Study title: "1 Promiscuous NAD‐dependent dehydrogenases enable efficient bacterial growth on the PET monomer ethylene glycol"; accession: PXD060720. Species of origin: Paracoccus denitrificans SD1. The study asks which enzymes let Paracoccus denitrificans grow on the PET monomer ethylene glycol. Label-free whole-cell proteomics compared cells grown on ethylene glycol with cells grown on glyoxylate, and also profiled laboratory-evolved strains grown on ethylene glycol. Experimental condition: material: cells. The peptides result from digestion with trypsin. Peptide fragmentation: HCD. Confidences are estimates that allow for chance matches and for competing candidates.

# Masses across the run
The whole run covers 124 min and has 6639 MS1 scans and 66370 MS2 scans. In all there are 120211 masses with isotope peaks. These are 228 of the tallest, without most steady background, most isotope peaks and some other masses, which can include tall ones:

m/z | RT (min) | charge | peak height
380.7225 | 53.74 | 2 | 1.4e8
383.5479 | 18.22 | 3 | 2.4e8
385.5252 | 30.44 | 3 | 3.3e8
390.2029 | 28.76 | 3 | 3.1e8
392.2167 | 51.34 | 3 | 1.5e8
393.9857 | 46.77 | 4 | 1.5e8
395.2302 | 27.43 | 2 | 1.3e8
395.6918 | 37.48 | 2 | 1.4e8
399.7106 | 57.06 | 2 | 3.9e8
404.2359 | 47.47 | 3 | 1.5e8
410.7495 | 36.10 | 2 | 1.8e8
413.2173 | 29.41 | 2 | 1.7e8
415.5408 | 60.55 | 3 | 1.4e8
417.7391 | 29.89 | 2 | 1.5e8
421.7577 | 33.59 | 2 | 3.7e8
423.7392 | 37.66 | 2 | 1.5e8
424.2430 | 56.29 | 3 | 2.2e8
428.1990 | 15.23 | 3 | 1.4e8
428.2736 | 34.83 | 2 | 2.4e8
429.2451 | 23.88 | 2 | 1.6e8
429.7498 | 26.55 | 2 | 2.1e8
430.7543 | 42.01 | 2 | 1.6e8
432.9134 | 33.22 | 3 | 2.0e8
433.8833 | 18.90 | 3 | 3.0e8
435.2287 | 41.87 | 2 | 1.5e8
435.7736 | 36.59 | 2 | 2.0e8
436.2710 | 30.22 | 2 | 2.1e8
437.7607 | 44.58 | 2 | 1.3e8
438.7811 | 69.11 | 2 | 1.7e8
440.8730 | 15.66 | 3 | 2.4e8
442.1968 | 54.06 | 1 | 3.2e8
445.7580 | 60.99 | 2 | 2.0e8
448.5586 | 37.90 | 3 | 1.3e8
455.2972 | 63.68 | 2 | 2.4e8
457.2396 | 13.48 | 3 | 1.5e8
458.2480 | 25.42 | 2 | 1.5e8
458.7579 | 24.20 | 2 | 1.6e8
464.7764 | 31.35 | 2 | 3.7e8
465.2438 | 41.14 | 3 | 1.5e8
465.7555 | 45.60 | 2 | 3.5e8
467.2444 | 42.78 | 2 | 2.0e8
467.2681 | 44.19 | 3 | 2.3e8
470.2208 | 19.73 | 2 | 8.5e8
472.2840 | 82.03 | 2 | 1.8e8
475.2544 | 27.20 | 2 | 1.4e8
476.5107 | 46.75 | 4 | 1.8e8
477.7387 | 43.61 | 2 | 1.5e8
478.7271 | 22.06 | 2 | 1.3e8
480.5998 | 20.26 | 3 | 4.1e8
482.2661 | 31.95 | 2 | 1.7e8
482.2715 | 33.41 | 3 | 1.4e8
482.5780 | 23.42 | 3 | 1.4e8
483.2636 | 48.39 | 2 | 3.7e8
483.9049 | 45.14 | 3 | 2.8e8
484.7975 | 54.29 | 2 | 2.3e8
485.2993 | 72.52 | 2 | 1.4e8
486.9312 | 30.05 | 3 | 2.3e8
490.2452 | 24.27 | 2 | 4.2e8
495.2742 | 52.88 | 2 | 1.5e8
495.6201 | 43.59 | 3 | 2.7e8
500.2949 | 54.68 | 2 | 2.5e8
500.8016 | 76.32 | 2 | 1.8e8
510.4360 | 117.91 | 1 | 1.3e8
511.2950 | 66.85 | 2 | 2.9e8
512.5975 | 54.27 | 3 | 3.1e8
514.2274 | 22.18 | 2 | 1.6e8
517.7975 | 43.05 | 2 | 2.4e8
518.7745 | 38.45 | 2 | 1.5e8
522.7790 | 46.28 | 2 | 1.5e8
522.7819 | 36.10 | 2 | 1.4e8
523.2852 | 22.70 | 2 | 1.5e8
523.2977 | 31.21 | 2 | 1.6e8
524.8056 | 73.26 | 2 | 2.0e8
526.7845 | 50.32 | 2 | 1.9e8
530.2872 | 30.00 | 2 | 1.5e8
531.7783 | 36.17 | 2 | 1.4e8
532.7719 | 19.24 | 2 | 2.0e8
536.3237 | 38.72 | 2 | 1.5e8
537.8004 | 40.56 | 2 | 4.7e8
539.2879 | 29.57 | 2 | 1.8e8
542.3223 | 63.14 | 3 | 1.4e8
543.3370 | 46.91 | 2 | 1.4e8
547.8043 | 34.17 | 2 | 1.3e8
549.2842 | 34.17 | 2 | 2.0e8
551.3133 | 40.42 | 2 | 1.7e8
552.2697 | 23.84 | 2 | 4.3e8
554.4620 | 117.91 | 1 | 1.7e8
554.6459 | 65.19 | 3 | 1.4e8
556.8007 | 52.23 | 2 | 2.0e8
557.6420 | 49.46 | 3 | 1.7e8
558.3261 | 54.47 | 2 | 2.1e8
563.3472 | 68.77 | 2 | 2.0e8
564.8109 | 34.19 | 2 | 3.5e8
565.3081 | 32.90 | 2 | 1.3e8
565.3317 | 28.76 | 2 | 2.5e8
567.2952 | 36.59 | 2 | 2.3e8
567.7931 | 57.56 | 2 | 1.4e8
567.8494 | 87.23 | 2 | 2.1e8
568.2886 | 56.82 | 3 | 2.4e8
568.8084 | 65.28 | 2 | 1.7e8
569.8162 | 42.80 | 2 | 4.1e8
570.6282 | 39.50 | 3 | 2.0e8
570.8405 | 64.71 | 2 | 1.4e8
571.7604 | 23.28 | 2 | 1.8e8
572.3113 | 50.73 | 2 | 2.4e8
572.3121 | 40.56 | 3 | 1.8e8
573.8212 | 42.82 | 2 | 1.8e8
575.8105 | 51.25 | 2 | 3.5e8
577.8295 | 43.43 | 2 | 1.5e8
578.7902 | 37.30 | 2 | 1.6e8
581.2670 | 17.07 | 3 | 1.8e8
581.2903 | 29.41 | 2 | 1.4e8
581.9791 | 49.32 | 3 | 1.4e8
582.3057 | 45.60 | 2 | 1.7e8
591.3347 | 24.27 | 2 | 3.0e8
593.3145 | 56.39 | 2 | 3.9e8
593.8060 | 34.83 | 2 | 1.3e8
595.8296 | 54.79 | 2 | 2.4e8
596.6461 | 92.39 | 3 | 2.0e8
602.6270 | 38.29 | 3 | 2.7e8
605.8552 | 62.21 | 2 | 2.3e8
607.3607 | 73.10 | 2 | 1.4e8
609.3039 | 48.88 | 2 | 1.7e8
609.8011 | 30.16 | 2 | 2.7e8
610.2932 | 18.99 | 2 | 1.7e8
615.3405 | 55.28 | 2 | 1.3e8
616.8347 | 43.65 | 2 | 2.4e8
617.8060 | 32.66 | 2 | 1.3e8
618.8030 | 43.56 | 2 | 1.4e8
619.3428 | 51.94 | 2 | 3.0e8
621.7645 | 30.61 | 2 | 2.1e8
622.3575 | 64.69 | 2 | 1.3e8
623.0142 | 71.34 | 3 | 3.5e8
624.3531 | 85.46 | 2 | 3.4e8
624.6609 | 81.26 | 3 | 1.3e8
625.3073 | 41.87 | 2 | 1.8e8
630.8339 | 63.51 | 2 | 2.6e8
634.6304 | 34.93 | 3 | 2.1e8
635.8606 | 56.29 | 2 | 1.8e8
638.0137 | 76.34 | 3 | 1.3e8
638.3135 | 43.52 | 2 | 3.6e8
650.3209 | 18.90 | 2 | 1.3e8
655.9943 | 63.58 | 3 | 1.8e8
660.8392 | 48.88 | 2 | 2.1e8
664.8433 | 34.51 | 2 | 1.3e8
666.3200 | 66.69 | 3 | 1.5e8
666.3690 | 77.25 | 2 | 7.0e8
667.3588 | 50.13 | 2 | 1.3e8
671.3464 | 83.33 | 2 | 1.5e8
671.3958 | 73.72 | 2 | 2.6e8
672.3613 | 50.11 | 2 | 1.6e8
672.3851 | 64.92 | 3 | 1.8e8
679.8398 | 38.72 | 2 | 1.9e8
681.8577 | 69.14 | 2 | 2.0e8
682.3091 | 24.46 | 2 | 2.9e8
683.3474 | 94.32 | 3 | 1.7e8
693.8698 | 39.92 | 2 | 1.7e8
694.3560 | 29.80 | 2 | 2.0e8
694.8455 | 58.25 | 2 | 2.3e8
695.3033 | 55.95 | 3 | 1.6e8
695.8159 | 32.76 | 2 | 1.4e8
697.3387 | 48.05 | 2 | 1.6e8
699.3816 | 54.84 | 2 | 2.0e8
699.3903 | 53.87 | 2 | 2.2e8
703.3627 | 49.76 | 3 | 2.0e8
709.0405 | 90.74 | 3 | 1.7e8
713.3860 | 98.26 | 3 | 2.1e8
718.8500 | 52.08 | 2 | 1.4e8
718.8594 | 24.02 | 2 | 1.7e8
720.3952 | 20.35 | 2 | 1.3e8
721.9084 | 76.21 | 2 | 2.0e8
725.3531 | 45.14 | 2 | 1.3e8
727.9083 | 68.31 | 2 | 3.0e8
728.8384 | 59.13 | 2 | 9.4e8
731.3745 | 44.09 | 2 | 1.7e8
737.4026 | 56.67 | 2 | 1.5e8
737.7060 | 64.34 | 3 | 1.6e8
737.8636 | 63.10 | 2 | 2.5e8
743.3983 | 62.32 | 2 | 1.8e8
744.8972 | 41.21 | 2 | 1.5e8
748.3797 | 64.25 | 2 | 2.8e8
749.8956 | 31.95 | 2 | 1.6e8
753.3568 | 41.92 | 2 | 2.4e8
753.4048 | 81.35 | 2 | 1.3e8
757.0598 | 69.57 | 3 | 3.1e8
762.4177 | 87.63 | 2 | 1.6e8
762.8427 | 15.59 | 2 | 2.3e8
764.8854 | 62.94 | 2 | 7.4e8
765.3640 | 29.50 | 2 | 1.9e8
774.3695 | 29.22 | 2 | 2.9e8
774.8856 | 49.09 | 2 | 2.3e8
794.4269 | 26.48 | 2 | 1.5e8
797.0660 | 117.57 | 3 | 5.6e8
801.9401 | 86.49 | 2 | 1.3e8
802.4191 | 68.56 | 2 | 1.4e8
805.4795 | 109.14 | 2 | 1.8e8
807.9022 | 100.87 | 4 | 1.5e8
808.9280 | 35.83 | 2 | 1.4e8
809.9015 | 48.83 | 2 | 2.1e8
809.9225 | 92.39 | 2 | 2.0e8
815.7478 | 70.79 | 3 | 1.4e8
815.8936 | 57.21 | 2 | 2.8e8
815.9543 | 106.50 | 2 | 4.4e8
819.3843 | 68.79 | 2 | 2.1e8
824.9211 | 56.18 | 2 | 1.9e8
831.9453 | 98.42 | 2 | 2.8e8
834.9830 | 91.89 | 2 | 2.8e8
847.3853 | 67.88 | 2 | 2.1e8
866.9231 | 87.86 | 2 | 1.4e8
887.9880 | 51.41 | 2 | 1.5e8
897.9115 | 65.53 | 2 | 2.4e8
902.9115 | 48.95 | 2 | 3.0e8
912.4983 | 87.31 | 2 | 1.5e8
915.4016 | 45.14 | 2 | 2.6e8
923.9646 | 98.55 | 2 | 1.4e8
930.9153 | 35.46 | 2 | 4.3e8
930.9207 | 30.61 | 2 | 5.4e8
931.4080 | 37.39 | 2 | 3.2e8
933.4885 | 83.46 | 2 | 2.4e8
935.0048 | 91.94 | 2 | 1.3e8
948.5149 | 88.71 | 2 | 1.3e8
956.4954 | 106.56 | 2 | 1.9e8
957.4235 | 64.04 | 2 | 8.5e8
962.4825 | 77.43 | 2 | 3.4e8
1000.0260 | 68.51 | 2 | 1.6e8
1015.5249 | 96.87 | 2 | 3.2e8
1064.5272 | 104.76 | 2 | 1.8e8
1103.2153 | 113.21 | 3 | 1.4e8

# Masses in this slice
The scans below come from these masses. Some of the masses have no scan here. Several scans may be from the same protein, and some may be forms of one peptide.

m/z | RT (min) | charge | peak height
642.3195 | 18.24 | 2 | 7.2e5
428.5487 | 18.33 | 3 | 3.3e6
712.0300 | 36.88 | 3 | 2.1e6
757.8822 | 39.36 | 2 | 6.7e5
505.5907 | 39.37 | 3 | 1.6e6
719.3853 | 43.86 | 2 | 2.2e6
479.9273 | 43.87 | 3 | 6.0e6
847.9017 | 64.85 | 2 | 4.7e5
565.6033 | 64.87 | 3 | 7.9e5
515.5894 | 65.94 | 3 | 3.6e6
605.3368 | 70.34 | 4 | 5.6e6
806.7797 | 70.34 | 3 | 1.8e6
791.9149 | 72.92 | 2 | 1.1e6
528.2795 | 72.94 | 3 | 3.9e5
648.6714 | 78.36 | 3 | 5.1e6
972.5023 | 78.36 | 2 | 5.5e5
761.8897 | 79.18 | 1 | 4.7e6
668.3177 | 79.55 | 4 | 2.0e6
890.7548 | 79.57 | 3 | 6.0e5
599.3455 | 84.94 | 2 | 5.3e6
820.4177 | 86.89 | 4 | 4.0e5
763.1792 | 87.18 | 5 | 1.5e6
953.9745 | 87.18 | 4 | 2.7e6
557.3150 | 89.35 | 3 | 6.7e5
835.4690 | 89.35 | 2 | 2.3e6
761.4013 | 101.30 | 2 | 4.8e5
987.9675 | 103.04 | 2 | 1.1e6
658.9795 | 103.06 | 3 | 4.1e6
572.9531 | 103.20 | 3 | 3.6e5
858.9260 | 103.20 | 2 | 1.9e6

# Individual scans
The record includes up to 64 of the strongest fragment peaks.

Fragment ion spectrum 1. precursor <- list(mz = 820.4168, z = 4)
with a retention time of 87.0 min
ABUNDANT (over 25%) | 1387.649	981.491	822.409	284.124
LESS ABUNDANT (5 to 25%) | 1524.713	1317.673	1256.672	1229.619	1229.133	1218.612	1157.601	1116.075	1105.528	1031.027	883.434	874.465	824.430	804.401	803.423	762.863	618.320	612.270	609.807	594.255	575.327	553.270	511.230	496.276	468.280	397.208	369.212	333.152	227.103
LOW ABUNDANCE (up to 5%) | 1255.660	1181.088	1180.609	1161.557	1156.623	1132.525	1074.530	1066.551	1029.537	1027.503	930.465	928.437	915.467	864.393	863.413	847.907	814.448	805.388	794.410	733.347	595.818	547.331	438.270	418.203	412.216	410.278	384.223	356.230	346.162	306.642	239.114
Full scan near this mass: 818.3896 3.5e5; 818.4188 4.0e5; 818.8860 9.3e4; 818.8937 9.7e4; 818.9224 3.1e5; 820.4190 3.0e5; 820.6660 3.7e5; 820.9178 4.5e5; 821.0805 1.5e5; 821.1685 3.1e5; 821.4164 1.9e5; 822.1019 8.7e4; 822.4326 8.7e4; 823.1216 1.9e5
Fragment ions: 227.103 internal PE, 239.114 b2, 284.124 internal PEG, 306.642 b6(2+), 346.162 b7-H2O(2+), 397.208 internal IPEG, 418.203 y4, 438.270 internal PVAGL, 496.276 internal PEGLV, 511.230 b5, 553.270 b11(2+), 575.327 internal PVAGLH, 594.255 b6-H2O, 609.807 b12(2+), 612.270 b6, 618.320 y6, 733.347 y7, 762.863 y14(2+), 804.401 b8-H2O, 805.388 b8-NH3, 822.409 b8, 847.907 y16(2+), 864.393 y8, 883.434 y17(2+), 981.491 y19(2+), 1031.027 y20(2+), 1074.530 y10, 1105.528 b11, 1116.075 y22(2+), 1161.557 y11, 1180.609 y23(2+), 1218.612 b12, 1229.133 y24(2+), 1317.673 b13, 1387.649 y13, 1524.713 y14
Interpretation: THSANTPIPEGLVPVAGLHPESPIMDSLGADR (99%)

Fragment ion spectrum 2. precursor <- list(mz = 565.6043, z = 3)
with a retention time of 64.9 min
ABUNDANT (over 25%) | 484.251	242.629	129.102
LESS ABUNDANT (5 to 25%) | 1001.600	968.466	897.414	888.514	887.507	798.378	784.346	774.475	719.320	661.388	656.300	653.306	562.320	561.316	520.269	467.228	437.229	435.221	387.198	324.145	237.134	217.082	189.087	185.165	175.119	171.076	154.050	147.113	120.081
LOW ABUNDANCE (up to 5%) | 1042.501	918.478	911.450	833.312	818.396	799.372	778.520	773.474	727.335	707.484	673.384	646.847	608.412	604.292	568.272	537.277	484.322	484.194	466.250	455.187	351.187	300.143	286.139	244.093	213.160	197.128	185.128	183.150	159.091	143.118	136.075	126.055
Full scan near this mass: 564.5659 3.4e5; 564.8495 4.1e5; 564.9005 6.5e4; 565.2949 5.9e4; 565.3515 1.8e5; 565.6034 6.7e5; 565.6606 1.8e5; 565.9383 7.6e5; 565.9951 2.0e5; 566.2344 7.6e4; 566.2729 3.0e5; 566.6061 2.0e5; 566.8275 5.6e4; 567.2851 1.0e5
Fragment ions: 159.091 immonium W, 175.119 y1, 185.128 internal LA, 189.087 a2, 217.082 b2, 242.629 y4(2+), 244.093 internal AGD, 300.143 y5(2+), 324.145 internal WH, 387.198 y3, 437.229 internal IWH, 455.187 internal WHM, 467.228 y4-NH3, 484.251 y4, 568.272 internal IWHM, 653.306 b5, 656.300 y6, 727.335 y7, 784.346 b6, 798.378 y8, 911.450 y9, 968.466 b8, 1042.501 y10
Interpretation: SEIWHMLAAGDPPDR (99%)

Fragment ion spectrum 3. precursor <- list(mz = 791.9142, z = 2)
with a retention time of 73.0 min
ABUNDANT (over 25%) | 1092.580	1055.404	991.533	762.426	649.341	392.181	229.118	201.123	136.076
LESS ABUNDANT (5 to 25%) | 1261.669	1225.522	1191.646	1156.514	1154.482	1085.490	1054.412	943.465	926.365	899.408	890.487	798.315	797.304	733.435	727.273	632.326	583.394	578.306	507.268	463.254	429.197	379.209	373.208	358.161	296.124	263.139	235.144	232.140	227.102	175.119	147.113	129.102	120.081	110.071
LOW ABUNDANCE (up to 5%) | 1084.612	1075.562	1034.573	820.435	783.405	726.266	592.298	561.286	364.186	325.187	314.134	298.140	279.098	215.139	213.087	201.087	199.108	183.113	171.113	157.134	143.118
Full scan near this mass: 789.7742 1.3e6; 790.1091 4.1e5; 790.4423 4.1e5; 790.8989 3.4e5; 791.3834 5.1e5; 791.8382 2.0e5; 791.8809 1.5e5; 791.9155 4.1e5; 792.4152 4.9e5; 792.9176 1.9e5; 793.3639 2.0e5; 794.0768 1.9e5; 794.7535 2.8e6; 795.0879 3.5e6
Fragment ions: 120.081 immonium F, 136.076 immonium Y, 175.119 y1, 201.123 a2, 229.118 b2, 232.140 y2, 235.144 internal YV-CO, 263.139 internal YV, 279.098 internal DY, 364.186 a3, 379.209 y3, 392.181 b3, 507.268 y4, 578.306 y5, 592.298 b5, 649.341 y6, 762.426 y7, 783.405 p-NH3(2+), 890.487 y8, 991.533 y9, 1075.562 y10-NH3, 1092.580 y10, 1191.646 y11
Interpretation: LDYVTTQIAAQFGR (99%)

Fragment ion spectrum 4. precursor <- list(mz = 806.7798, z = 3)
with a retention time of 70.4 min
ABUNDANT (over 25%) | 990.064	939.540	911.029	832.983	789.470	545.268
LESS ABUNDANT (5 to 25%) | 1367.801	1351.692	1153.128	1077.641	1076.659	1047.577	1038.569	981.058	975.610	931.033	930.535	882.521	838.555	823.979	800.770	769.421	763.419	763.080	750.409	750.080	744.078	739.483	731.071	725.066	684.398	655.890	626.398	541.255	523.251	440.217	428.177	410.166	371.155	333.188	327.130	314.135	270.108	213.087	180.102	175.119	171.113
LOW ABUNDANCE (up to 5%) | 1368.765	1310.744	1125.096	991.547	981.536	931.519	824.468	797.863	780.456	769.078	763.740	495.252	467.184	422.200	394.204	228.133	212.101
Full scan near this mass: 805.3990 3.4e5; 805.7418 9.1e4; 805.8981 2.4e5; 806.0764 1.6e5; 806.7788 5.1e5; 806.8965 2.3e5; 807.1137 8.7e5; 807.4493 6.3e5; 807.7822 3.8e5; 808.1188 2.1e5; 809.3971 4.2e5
Fragment ions: 171.113 b2, 175.119 y1, 212.101 internal GGP, 213.087 internal PD, 228.133 b3, 270.108 internal GPD, 314.135 internal PDT, 327.130 internal GGPD, 371.155 internal GPDT, 422.200 b5-H2O, 428.177 internal PDTGG, 440.217 b5, 523.251 b6-H2O, 626.398 y5, 655.890 y11(2+), 684.398 y12(2+), 731.071 y21(3+), 739.483 y6, 750.080 y22(3+), 750.409 y22(3+) isotope, 780.456 y14-H2O(2+), 789.470 y14(2+), 800.770 p-H2O(3+), 823.979 y15-H2O(2+), 824.468 y15-NH3(2+), 832.983 y15(2+), 838.555 y7, 882.521 y16(2+), 911.029 y17(2+), 930.535 y18-H2O(2+), 931.033 y18-NH3(2+), 939.540 y18(2+), 975.610 y8, 981.058 y19-H2O(2+), 990.064 y19(2+), 1038.569 y20-H2O(2+), 1047.577 y20(2+), 1076.659 y9, 1153.128 y23(2+), 1367.801 y12
Interpretation: IGGPDTGGVSPIGPHTHVLPQLLR (99%)

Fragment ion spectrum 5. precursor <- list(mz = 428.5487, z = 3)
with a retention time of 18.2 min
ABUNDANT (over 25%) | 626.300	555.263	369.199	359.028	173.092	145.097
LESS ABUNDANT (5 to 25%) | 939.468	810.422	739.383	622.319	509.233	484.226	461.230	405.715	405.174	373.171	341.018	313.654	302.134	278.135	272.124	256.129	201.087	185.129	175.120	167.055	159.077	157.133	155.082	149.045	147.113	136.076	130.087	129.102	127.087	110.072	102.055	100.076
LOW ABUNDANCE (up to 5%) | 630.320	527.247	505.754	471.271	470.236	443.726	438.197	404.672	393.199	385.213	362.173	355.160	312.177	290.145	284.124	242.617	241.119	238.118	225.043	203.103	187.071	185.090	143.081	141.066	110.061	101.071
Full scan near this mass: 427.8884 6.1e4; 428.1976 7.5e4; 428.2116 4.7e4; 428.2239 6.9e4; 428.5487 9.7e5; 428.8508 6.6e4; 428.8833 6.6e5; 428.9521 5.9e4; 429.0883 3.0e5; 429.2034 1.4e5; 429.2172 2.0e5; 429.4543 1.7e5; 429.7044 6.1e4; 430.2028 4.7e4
Fragment ions: 102.055 immonium E, 110.072 immonium H, 143.081 internal AA, 145.097 a2, 155.082 b2-H2O, 157.133 internal AL-CO, 159.077 internal AD-CO, 173.092 b2, 175.120 y1, 185.129 internal AL, 187.071 internal AD, 201.087 internal AE, 203.103 internal TT, 242.617 y4(2+), 256.129 b3-H2O, 272.124 internal AEA, 278.135 y5(2+), 284.124 internal TAE-H2O, 302.134 internal TAE, 312.177 y2, 313.654 y6(2+), 369.199 y3, 373.171 internal TAEA, 405.715 y8(2+), 461.230 y9-H2O(2+), 470.236 y9(2+), 484.226 y4, 505.754 y10(2+), 527.247 b6-H2O, 555.263 y5, 626.300 y6, 739.383 y7, 810.422 y8, 939.468 y9
Interpretation: ATTAEALAADGHR (99%)

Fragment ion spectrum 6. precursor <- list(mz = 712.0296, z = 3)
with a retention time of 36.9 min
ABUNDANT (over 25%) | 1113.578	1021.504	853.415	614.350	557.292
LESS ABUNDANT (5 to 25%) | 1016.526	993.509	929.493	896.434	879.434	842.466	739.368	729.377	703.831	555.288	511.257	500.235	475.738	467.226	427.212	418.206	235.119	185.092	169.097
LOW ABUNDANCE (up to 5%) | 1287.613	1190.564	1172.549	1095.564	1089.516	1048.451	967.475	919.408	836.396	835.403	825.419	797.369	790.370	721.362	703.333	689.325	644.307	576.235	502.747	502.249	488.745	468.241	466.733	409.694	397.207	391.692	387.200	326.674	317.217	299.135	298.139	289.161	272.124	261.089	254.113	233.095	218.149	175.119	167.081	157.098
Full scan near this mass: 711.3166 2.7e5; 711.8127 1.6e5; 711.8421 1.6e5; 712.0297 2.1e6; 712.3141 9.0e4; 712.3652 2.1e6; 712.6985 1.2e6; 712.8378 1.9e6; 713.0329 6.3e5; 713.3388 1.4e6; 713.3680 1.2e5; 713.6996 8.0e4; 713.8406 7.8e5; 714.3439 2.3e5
Fragment ions: 157.098 internal PS-CO, 167.081 internal PS-H2O, 169.097 internal PA, 185.092 internal PS, 218.149 y2, 254.113 internal PSS-H2O, 272.124 internal PSS, 298.139 internal PAE, 299.135 internal PSN, 317.217 y3, 326.674 b6(2+), 387.200 b3, 397.207 internal IDPA, 418.206 b8-H2O(2+), 427.212 b8(2+), 466.733 b9-H2O(2+), 467.226 b4-NH3, 475.738 b9(2+), 500.235 internal PSSID, 502.249 b10-H2O(2+), 502.747 b10-NH3(2+), 511.257 b10(2+), 555.288 b5, 557.292 y11(2+), 614.350 y6, 721.362 b7-H2O, 729.377 y7, 739.368 b7, 825.419 a8, 835.403 b8-H2O, 836.396 b8-NH3, 842.466 y8, 853.415 b8, 929.493 y9, 993.509 a10, 1016.526 y10, 1021.504 b10, 1095.564 y11-H2O, 1113.578 y11
Interpretation: TERPAPSNPAPSSIDPAEVAK (99%)

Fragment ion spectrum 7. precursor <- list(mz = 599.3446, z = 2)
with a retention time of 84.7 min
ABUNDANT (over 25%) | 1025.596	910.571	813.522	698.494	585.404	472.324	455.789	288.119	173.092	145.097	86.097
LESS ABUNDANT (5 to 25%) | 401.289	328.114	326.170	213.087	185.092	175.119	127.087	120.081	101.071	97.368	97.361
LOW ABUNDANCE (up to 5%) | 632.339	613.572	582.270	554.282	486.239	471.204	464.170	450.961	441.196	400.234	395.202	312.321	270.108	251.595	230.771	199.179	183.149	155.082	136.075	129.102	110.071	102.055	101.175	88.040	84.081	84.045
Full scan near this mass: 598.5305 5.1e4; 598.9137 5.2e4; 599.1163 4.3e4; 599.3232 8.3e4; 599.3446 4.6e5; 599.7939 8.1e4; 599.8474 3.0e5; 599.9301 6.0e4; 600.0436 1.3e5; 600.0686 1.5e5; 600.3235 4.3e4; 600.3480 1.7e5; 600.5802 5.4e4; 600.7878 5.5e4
Fragment ions: 86.097 immonium L/I, 88.040 immonium D, 145.097 a2, 155.082 b2-H2O, 173.092 b2, 175.119 y1, 185.092 internal DP-CO, 213.087 internal DP, 270.108 b3-H2O, 288.119 b3, 326.170 internal PDL, 328.114 internal DPD, 401.289 y3, 441.196 internal DPDL, 455.789 y8(2+), 472.324 y4, 585.404 y5, 698.494 y6, 813.522 y7, 910.571 y8, 1025.596 y9
Interpretation: TADPDLIALLR (99%)

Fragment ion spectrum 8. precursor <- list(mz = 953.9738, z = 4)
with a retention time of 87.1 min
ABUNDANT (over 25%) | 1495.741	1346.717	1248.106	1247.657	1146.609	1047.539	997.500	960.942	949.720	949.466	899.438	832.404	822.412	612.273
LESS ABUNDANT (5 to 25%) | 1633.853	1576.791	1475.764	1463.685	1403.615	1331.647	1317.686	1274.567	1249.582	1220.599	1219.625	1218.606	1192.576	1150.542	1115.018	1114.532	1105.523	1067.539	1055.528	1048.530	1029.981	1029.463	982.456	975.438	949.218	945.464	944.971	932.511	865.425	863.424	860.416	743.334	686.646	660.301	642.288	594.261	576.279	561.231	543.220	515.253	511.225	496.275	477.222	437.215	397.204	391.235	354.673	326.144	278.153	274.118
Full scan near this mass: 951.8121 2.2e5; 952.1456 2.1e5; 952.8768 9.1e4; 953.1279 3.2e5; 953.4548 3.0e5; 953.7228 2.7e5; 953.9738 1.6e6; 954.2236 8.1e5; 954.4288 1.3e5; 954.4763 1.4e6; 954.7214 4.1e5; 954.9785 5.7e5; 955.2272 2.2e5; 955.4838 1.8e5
Fragment ions: 326.144 b3, 354.673 y5(2+), 437.215 y3, 496.275 internal PEGLV, 511.225 b5, 576.279 y10(2+), 594.261 b6-H2O, 612.273 b6, 686.646 y18(3+), 822.412 b8, 832.404 y23(3+), 865.425 y24(3+), 949.218 p-H2O(4+), 949.466 p-NH3(4+), 949.720 p-NH3(4+) isotope, 960.942 y17(2+), 997.500 y28(3+), 1029.463 y18(2+), 1067.539 y30(3+), 1105.523 b11, 1114.532 y20(2+), 1218.606 b12, 1248.106 y23(2+), 1317.686 b13, 1495.741 y28(2+)
Interpretation: THSANTPIPEGLVPVAGLHPESPIMDSLGADRDFDR with an M+1 precursor (90%)

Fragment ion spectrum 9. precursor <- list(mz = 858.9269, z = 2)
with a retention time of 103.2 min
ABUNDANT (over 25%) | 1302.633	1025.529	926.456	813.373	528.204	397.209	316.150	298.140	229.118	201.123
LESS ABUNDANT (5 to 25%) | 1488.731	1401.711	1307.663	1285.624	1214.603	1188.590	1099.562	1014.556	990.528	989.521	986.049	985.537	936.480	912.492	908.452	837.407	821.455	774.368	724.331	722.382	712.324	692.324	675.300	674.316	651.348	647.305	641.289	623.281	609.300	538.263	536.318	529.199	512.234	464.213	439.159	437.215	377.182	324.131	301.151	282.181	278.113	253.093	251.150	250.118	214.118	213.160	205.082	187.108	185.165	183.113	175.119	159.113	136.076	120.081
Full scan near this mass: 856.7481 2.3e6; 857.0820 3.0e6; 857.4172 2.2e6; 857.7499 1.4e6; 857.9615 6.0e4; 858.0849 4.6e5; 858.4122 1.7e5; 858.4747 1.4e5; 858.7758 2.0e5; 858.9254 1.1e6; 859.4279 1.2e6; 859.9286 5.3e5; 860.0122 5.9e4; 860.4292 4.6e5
Fragment ions: 136.076 immonium Y, 159.113 internal SV-CO, 185.165 internal VL-CO, 187.108 internal SV, 201.123 a2, 205.082 y2, 213.160 internal VL, 214.118 internal VN, 229.118 b2, 250.118 internal NY-CO, 251.150 internal LH, 253.093 internal HD, 278.113 internal NY, 298.140 b3-H2O, 301.151 internal SVN, 316.150 b3, 324.131 internal HDA, 377.182 internal VNY, 397.209 b4-H2O, 437.215 internal ALHD, 439.159 internal HDAD, 464.213 internal SVNY, 512.234 b5-NH3, 528.204 y5, 623.281 y6-H2O, 641.289 y6, 674.316 b6-H2O, 675.300 b6-NH3, 692.324 b6, 712.324 y7, 774.368 b7-NH3, 813.373 y8, 908.452 y9-H2O, 926.456 y9, 1025.529 y10, 1188.590 y11, 1302.633 y12, 1401.711 y13, 1488.731 y14
Interpretation: DLSVNYVLTALHDADA (99%)

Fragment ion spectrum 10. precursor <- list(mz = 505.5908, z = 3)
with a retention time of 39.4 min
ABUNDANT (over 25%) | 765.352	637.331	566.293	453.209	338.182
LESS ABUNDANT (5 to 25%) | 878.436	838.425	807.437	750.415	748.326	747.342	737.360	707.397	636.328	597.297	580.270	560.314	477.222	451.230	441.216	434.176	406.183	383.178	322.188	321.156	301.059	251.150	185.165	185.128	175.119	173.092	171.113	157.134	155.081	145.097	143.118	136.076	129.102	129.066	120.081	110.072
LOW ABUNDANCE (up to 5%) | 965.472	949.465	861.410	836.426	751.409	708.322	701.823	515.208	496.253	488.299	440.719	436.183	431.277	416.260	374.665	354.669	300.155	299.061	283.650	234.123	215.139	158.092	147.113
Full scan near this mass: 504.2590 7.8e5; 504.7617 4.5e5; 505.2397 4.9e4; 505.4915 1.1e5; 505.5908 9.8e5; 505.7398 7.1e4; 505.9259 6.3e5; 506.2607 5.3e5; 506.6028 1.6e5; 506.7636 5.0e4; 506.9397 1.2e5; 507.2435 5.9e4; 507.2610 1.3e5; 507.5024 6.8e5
Fragment ions: 110.072 immonium H, 136.076 immonium Y, 143.118 internal GL-CO, 157.134 internal LA-CO, 158.092 y1-NH3, 171.113 internal GL, 175.119 y1, 185.128 internal LA, 251.150 b2, 283.650 y4(2+), 300.155 internal AID, 321.156 y2-NH3, 322.188 b3, 338.182 y2, 354.669 b6(2+), 374.665 b7-NH3(2+), 383.178 b7(2+), 436.183 y3-NH3, 451.230 b4, 453.209 y3, 566.293 y4, 580.270 b5, 597.297 y10(2+), 637.331 y5, 737.360 a7, 747.342 b7-H2O, 748.326 b7-NH3, 750.415 y6, 765.352 b7, 807.437 y7, 861.410 b8-NH3, 878.436 b8, 949.465 b9
Interpretation: LHAEEQGLAIDYR (99%)

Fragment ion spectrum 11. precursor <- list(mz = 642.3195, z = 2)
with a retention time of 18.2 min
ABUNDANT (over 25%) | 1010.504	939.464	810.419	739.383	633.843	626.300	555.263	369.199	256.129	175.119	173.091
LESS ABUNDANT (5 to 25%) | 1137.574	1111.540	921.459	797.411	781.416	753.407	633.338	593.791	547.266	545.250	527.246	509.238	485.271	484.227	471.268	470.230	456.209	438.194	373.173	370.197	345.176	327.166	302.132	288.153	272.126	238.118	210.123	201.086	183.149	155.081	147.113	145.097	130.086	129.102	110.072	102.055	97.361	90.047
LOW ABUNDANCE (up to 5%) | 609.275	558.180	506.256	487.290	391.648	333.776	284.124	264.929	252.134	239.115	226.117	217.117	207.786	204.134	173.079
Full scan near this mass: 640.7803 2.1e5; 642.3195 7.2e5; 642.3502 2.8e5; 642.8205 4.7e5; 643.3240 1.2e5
The same neutral mass as scan 5, at another charge and at about the same time. The peaks in common include scan 5's y3, y4, y5, y6, y7, y8, y9 and y9(2+).
Fragment ions: 102.055 immonium E, 110.072 immonium H, 145.097 a2, 155.081 b2-H2O, 173.091 b2, 175.119 y1, 201.086 internal AE, 256.129 b3-H2O, 272.126 internal AEA, 284.124 internal TAE-H2O, 302.132 internal TAE, 327.166 b4-H2O, 345.176 b4, 369.199 y3, 370.197 y7(2+), 373.173 internal TAEA, 456.209 b5-H2O, 470.230 y9(2+), 484.227 y4, 527.246 b6-H2O, 545.250 b6, 547.266 y11-H2O(2+), 555.263 y5, 609.275 y6-NH3, 626.300 y6, 739.383 y7, 810.419 y8, 921.459 y9-H2O, 939.464 y9, 1010.504 y10, 1111.540 y11
Interpretation: ATTAEALAADGHR (99%)

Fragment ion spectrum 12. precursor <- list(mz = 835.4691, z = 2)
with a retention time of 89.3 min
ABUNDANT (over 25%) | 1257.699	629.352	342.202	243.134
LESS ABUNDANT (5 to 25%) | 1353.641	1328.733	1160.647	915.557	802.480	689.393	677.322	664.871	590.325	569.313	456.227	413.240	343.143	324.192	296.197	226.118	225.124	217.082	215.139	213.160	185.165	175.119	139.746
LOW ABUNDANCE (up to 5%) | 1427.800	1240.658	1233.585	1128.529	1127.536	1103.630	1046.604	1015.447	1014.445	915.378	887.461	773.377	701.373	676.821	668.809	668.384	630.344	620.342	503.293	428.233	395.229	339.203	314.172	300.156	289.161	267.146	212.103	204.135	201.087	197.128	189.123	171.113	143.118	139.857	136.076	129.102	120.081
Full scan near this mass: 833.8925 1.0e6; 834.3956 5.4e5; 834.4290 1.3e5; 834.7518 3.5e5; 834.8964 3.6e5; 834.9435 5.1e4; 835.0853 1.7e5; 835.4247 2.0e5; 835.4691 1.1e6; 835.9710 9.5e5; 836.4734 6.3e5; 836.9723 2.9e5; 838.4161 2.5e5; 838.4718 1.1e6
Fragment ions: 143.118 internal VA-CO, 171.113 internal VA, 175.119 y1, 185.165 internal LV-CO, 212.103 internal PGG, 213.160 internal LV, 215.139 a2, 225.124 b2-H2O, 226.118 internal APG, 243.134 b2, 289.161 y2, 324.192 b3-H2O, 342.202 b3, 343.143 internal PGGM, 395.229 b4-H2O, 413.240 b4, 456.227 internal PGGML, 503.293 y4, 569.313 internal PGGMLI, 590.325 y5, 620.342 y12-H2O(2+), 629.352 y12(2+), 664.871 y13(2+), 689.393 y6, 802.480 y7, 915.557 y8, 1046.604 y9, 1103.630 y10, 1160.647 y11, 1257.699 y12, 1328.733 y13, 1427.800 y14
Interpretation: ELVAPGGMLIVSTLNR (99%)

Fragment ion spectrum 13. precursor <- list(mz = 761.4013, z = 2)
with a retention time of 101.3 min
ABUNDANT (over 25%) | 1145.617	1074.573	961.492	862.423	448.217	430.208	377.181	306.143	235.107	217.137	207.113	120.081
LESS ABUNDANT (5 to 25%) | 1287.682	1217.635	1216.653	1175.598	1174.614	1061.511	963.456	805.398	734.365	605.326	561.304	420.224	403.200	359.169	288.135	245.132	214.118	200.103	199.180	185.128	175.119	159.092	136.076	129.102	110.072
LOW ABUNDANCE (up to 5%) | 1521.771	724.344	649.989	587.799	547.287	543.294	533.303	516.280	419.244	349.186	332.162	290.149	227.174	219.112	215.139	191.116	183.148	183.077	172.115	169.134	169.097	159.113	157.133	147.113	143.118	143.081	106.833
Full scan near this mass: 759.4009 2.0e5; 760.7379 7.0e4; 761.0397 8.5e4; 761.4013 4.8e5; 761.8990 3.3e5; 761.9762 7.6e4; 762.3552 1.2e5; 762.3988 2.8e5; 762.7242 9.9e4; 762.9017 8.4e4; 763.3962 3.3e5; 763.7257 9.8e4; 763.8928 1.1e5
Fragment ions: 120.081 immonium F, 143.081 internal AA, 157.133 internal AI-CO, 159.092 immonium W, 175.119 y1, 185.128 internal AI, 191.116 internal FA-CO, 207.113 a2, 214.118 internal AAA, 217.137 internal IM-CO, 219.112 internal FA, 235.107 b2, 245.132 internal IM, 288.135 b3-H2O, 290.149 internal FAA, 306.143 b3, 349.186 a4, 359.169 b4-H2O, 377.181 b4, 419.244 y3, 420.224 a5, 430.208 b5-H2O, 448.217 b5, 543.294 b6-H2O, 561.304 b6, 605.326 y4, 734.365 y5, 805.398 y6, 862.423 y7, 961.492 y8, 1074.573 y9, 1145.617 y10, 1216.653 b12, 1287.682 y12
Interpretation: SFAAAIVGAEWIMR (90%)

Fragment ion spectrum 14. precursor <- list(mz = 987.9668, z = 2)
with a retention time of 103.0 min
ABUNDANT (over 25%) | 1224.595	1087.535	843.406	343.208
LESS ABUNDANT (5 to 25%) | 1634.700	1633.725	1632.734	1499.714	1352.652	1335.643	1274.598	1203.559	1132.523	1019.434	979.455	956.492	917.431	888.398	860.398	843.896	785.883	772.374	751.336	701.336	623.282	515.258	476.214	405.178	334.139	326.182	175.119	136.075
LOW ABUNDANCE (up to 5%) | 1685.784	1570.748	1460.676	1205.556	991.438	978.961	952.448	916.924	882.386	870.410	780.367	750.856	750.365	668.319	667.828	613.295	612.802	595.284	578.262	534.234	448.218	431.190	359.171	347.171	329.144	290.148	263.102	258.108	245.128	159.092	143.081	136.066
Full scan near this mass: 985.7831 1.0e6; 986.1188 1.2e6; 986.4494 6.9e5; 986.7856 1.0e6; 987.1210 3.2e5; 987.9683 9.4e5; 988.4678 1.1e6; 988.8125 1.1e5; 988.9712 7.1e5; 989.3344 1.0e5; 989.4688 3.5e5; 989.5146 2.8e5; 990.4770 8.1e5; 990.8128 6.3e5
Fragment ions: 143.081 b2, 159.092 immonium W, 175.119 y1, 263.102 internal FD, 290.148 b3, 326.182 y3-NH3, 334.139 internal AFD, 343.208 y3, 347.171 internal AFQ, 405.178 b4, 448.218 a5, 476.214 b5, 515.258 y5, 595.284 a6, 612.802 y11(2+), 623.282 b6, 667.828 y12-H2O(2+), 668.319 y12-NH3(2+), 701.336 y6, 750.365 y13(2+), 751.336 b7, 772.374 y7, 785.883 y14(2+), 843.406 y8, 888.398 b8, 916.924 y16(2+), 917.431 y16(2+) isotope, 952.448 y17(2+), 956.492 y9, 978.961 p-H2O(2+), 979.455 p-NH3(2+), 991.438 a9, 1019.434 b9, 1087.535 y10, 1132.523 b10, 1203.559 b11, 1224.595 y11, 1274.598 b12, 1352.652 y12, 1460.676 b13, 1499.714 y13, 1570.748 y14, 1632.734 b15, 1633.725 b15 isotope, 1685.784 y15
Interpretation: AAFDAFQHMLAAWGDPAR (99%)

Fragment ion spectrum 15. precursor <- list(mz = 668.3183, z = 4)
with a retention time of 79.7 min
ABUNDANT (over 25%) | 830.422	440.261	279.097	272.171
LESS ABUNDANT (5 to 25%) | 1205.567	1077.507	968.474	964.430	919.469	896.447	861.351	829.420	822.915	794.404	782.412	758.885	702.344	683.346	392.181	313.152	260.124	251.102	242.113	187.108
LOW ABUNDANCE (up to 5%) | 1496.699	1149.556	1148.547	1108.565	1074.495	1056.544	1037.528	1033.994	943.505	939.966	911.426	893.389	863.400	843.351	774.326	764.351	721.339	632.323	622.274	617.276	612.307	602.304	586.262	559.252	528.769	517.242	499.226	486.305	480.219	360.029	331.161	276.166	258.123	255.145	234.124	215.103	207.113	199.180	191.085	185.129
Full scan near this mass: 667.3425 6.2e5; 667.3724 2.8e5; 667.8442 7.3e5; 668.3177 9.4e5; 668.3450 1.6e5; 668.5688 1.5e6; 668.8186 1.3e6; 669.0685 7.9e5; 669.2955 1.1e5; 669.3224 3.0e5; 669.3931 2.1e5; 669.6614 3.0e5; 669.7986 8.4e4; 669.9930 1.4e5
Fragment ions: 185.129 internal AI, 242.113 b3-H2O, 255.145 y2-NH3, 258.123 internal AW, 260.124 b3, 272.171 y2, 313.152 b4-H2O, 331.161 b4, 440.261 y4, 499.226 b5-H2O, 517.242 b5, 528.769 y10(2+), 586.262 b6-H2O, 602.304 y11(2+), 612.307 y6, 683.346 y7, 702.344 y13(2+), 758.885 y14(2+), 774.326 b8-H2O, 782.412 y8, 794.404 y15(2+), 822.915 y16(2+), 861.351 b9-H2O, 896.447 y17(2+), 919.469 y9, 939.966 y18(2+), 968.474 y19(2+), 1033.994 y20(2+), 1077.507 y21(2+)
Interpretation: TGTAWSMGSFGAIAEFHHVAGDPAPR (99%)

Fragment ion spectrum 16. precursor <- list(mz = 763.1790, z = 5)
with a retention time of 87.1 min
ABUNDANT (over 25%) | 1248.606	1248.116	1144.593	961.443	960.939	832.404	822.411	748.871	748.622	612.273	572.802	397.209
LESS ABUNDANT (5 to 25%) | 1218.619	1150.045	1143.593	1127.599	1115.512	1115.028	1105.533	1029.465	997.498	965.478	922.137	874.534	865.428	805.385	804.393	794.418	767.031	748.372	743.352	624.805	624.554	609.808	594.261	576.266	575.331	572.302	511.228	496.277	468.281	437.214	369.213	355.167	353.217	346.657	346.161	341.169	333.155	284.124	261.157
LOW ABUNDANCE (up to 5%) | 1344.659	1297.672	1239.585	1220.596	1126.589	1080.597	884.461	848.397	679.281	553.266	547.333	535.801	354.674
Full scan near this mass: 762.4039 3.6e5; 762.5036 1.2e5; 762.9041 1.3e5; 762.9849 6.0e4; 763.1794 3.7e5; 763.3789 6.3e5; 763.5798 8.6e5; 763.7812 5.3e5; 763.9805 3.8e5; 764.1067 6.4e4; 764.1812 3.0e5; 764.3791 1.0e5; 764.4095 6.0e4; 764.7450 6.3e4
Compared with scan 1, this peptide measures about 533.22 Da heavier. Recurring here: that scan's b5, b6, b8, b11, b11(2+), b12 and b12(2+). Shifted by that mass, divided by the ion's charge: scan 1's y14(2+) to 1029.465 (y18(2+) here), y17(2+) to 1150.045 (y21(2+) here), y19(2+) to 1248.116 (y23(2+) here).
Fragment ions: 284.124 internal PEG, 346.161 b7-H2O(2+), 346.657 b7-NH3(2+), 354.674 y5(2+), 355.167 b7(2+), 397.209 internal IPEG, 437.214 y3, 496.277 internal PEGLV, 511.228 b5, 553.266 b11(2+), 575.331 internal PVAGLH, 576.266 y10(2+), 594.261 b6-H2O, 609.808 b12(2+), 612.273 b6, 743.352 y20(3+), 767.031 y21(3+), 794.418 a8, 804.393 y14(2+), 805.385 b8-NH3, 822.411 b8, 832.404 y23(3+), 865.428 y24(3+), 922.137 y26(3+), 960.939 y17(2+), 961.443 y17(2+) isotope, 997.498 y28(3+), 1029.465 y18(2+), 1105.533 b11, 1150.045 y21(2+), 1218.619 b12, 1239.585 y23-NH3(2+), 1248.116 y23(2+)
Interpretation: THSANTPIPEGLVPVAGLHPESPIMDSLGADRDFDR (90%)

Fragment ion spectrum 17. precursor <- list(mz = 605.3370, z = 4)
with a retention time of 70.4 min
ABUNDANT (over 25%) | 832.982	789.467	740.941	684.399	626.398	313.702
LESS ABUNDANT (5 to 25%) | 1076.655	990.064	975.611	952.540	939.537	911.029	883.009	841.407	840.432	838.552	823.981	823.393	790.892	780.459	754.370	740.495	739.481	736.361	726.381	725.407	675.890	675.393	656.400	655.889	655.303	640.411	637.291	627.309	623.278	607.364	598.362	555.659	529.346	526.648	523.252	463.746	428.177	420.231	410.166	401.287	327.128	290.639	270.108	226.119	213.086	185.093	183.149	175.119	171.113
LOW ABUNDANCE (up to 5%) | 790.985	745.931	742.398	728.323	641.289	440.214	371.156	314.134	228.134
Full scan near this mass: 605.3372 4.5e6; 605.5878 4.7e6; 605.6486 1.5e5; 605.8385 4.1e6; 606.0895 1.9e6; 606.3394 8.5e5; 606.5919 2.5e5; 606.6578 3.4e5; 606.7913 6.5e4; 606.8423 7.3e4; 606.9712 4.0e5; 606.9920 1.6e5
Same neutral mass as scan 4, at another charge and at about the same time. The peaks in common include that scan's y9, y11(2+), y12(2+), y14(2+), y15(2+), y17(2+), y18(2+) and y19(2+).
Fragment ions: 171.113 b2, 175.119 y1, 185.093 internal SP, 213.086 internal PD, 226.119 internal PQ, 228.134 b3, 270.108 internal GPD, 313.702 y5(2+), 314.134 internal PDT, 327.128 internal GGPD, 371.156 internal GPDT, 401.287 y3, 428.177 internal PDTGG, 440.214 b5, 523.252 b6-H2O, 526.648 y14(3+), 529.346 y4, 555.659 y15(3+), 598.362 y10-H2O(2+), 607.364 y10(2+), 626.398 y5, 627.309 a8, 637.291 b8-H2O, 655.303 b8, 655.889 y11(2+), 675.393 y12-H2O(2+), 675.890 y12-NH3(2+), 684.399 y12(2+), 726.381 a9, 736.361 b9-H2O, 739.481 y6, 740.941 y13(2+), 754.370 b9, 780.459 y14-H2O(2+), 789.467 y14(2+), 790.892 b17(2+), 823.393 b10-H2O, 823.981 y15-H2O(2+), 832.982 y15(2+), 838.552 y7, 840.432 b18(2+), 841.407 b10, 911.029 y17(2+), 939.537 y18(2+), 975.611 y8, 990.064 y19(2+), 1076.655 y9
Interpretation: IGGPDTGGVSPIGPHTHVLPQLLR (99%)

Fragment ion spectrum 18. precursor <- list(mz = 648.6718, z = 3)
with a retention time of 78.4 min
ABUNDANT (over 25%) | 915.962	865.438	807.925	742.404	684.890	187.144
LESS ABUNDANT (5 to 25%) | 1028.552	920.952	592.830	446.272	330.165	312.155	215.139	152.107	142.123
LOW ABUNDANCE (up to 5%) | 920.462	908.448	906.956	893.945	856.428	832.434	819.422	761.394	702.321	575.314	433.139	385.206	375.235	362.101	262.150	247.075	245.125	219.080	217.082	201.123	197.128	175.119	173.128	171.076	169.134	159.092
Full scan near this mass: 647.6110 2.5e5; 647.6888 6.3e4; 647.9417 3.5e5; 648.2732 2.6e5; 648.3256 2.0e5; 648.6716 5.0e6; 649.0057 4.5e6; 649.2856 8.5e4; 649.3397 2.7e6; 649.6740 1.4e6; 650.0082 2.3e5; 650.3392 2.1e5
Fragment ions: 159.092 immonium W, 173.128 internal LS-CO, 175.119 y1, 187.144 a2, 197.128 b2-H2O, 201.123 internal LS, 215.139 b2, 217.082 internal TD, 219.080 internal DM-CO, 245.125 y2-NH3, 247.075 internal DM, 262.150 y2, 312.155 b3-H2O, 330.165 b3, 362.101 internal DMD, 375.235 y3, 433.139 internal DMDA, 446.272 y4, 575.314 y5, 592.830 y10(2+), 684.890 y12(2+), 742.404 y13(2+), 761.394 y6, 807.925 y14(2+), 832.434 y7, 856.428 y15-H2O(2+), 865.438 y15(2+), 906.956 y16-H2O(2+), 915.962 y16(2+), 1028.552 y9
Interpretation: LTDMDAIRPVAWEALSR (99%)

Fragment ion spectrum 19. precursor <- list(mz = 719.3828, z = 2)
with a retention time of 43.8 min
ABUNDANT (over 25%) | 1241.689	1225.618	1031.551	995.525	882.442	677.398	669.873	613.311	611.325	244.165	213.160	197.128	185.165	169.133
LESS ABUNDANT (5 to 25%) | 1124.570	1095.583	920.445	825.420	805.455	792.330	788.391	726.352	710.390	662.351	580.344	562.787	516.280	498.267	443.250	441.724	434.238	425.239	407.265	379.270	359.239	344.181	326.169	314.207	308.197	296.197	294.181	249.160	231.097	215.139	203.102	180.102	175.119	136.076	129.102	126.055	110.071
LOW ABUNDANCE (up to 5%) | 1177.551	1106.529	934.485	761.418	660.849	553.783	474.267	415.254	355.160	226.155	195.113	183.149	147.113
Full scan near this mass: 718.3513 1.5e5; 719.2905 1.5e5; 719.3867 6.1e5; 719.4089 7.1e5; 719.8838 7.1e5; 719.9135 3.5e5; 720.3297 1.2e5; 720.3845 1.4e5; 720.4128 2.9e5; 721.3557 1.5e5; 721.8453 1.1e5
Fragment ions: 110.071 immonium H, 175.119 y1, 185.165 a2, 197.128 internal LT-H2O, 203.102 internal TE-CO, 213.160 b2, 215.139 internal LT, 231.097 internal TE, 296.197 b3-H2O, 314.207 b3, 326.169 internal LTE-H2O, 344.181 internal LTE, 359.239 y3, 415.254 a4, 425.239 b4-H2O, 441.724 y8(2+), 443.250 b4, 474.267 y4, 498.267 y9(2+), 553.783 y10-H2O(2+), 562.787 y10(2+), 611.325 y5, 613.311 y11(2+), 660.849 y12-H2O(2+), 726.352 y6, 825.420 y7, 882.442 y8, 995.525 y9, 1124.570 y10, 1225.618 y11
Interpretation: VLTEIGVDHDALR (90%)

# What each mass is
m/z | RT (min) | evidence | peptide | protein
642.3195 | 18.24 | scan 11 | ATTAEALAADGHR | ubiG
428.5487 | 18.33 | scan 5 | ATTAEALAADGHR | ubiG
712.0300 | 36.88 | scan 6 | TERPAPSNPAPSSIDPAEVAK | ubiG
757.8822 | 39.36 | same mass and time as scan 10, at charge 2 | LHAEEQGLAIDYR | ubiG
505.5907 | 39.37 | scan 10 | LHAEEQGLAIDYR | ubiG
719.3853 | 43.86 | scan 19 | VLTEIGVDHDALR | Uncharacterized protein (A1B1S3)
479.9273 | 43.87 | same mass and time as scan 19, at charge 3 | VLTEIGVDHDALR | Uncharacterized protein (A1B1S3)
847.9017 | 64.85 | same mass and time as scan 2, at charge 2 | SEIWHMLAAGDPPDR | Uncharacterized protein (A1B1S3)
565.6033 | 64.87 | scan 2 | SEIWHMLAAGDPPDR | Uncharacterized protein (A1B1S3)
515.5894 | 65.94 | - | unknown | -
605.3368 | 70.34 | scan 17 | IGGPDTGGVSPIGPHTHVLPQLLR | Uncharacterized protein (A1B1S3)
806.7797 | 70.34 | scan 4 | IGGPDTGGVSPIGPHTHVLPQLLR | Uncharacterized protein (A1B1S3)
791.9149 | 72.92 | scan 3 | LDYVTTQIAAQFGR | ubiG
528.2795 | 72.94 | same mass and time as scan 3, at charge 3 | LDYVTTQIAAQFGR | ubiG
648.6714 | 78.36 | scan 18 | LTDMDAIRPVAWEALSR | Uncharacterized protein (A1B1S3)
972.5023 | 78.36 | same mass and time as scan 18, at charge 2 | LTDMDAIRPVAWEALSR | Uncharacterized protein (A1B1S3)
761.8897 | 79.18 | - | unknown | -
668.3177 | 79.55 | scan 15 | TGTAWSMGSFGAIAEFHHVAGDPAPR | Uncharacterized protein (A1B1S3)
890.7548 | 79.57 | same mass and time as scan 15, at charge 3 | TGTAWSMGSFGAIAEFHHVAGDPAPR | Uncharacterized protein (A1B1S3)
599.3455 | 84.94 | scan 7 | TADPDLIALLR | Uncharacterized protein (A1B1S3)
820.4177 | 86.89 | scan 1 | THSANTPIPEGLVPVAGLHPESPIMDSLGADR | Uncharacterized protein (A1B1S3)
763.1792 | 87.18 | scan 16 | THSANTPIPEGLVPVAGLHPESPIMDSLGADRDFDR | Uncharacterized protein (A1B1S3)
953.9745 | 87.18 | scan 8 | THSANTPIPEGLVPVAGLHPESPIMDSLGADRDFDR with an M+1 precursor | Uncharacterized protein (A1B1S3)
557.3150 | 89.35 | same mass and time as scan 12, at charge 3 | ELVAPGGMLIVSTLNR | ubiG
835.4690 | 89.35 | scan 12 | ELVAPGGMLIVSTLNR | ubiG
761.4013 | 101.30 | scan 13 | SFAAAIVGAEWIMR | ubiG
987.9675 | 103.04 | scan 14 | AAFDAFQHMLAAWGDPAR | Uncharacterized protein (A1B1S3)
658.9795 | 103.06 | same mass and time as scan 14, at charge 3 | AAFDAFQHMLAAWGDPAR | Uncharacterized protein (A1B1S3)
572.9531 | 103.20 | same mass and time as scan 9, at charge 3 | DLSVNYVLTALHDADA | ubiG
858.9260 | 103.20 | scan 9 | DLSVNYVLTALHDADA | ubiG

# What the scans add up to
- Scans 1, 2, 4, 7, 8, 14, 15, 16, 17, 18 and 19: 9 peptides of Uncharacterized protein (Pden_1366, A1B1S3). These scans cover residues 20-45, 60-76, 101-113, 137-147, 187-210, 214-267 and 272-286 of its 338 residues.
- Scans 3, 5, 6, 9, 10, 11, 12 and 13: 7 peptides of Ubiquinone biosynthesis O-methyltransferase (ubiG, A1B582). These scans cover residues 7-27, 53-66, 115-140, 165-180, 184-197 and 247-262 of its 262 residues.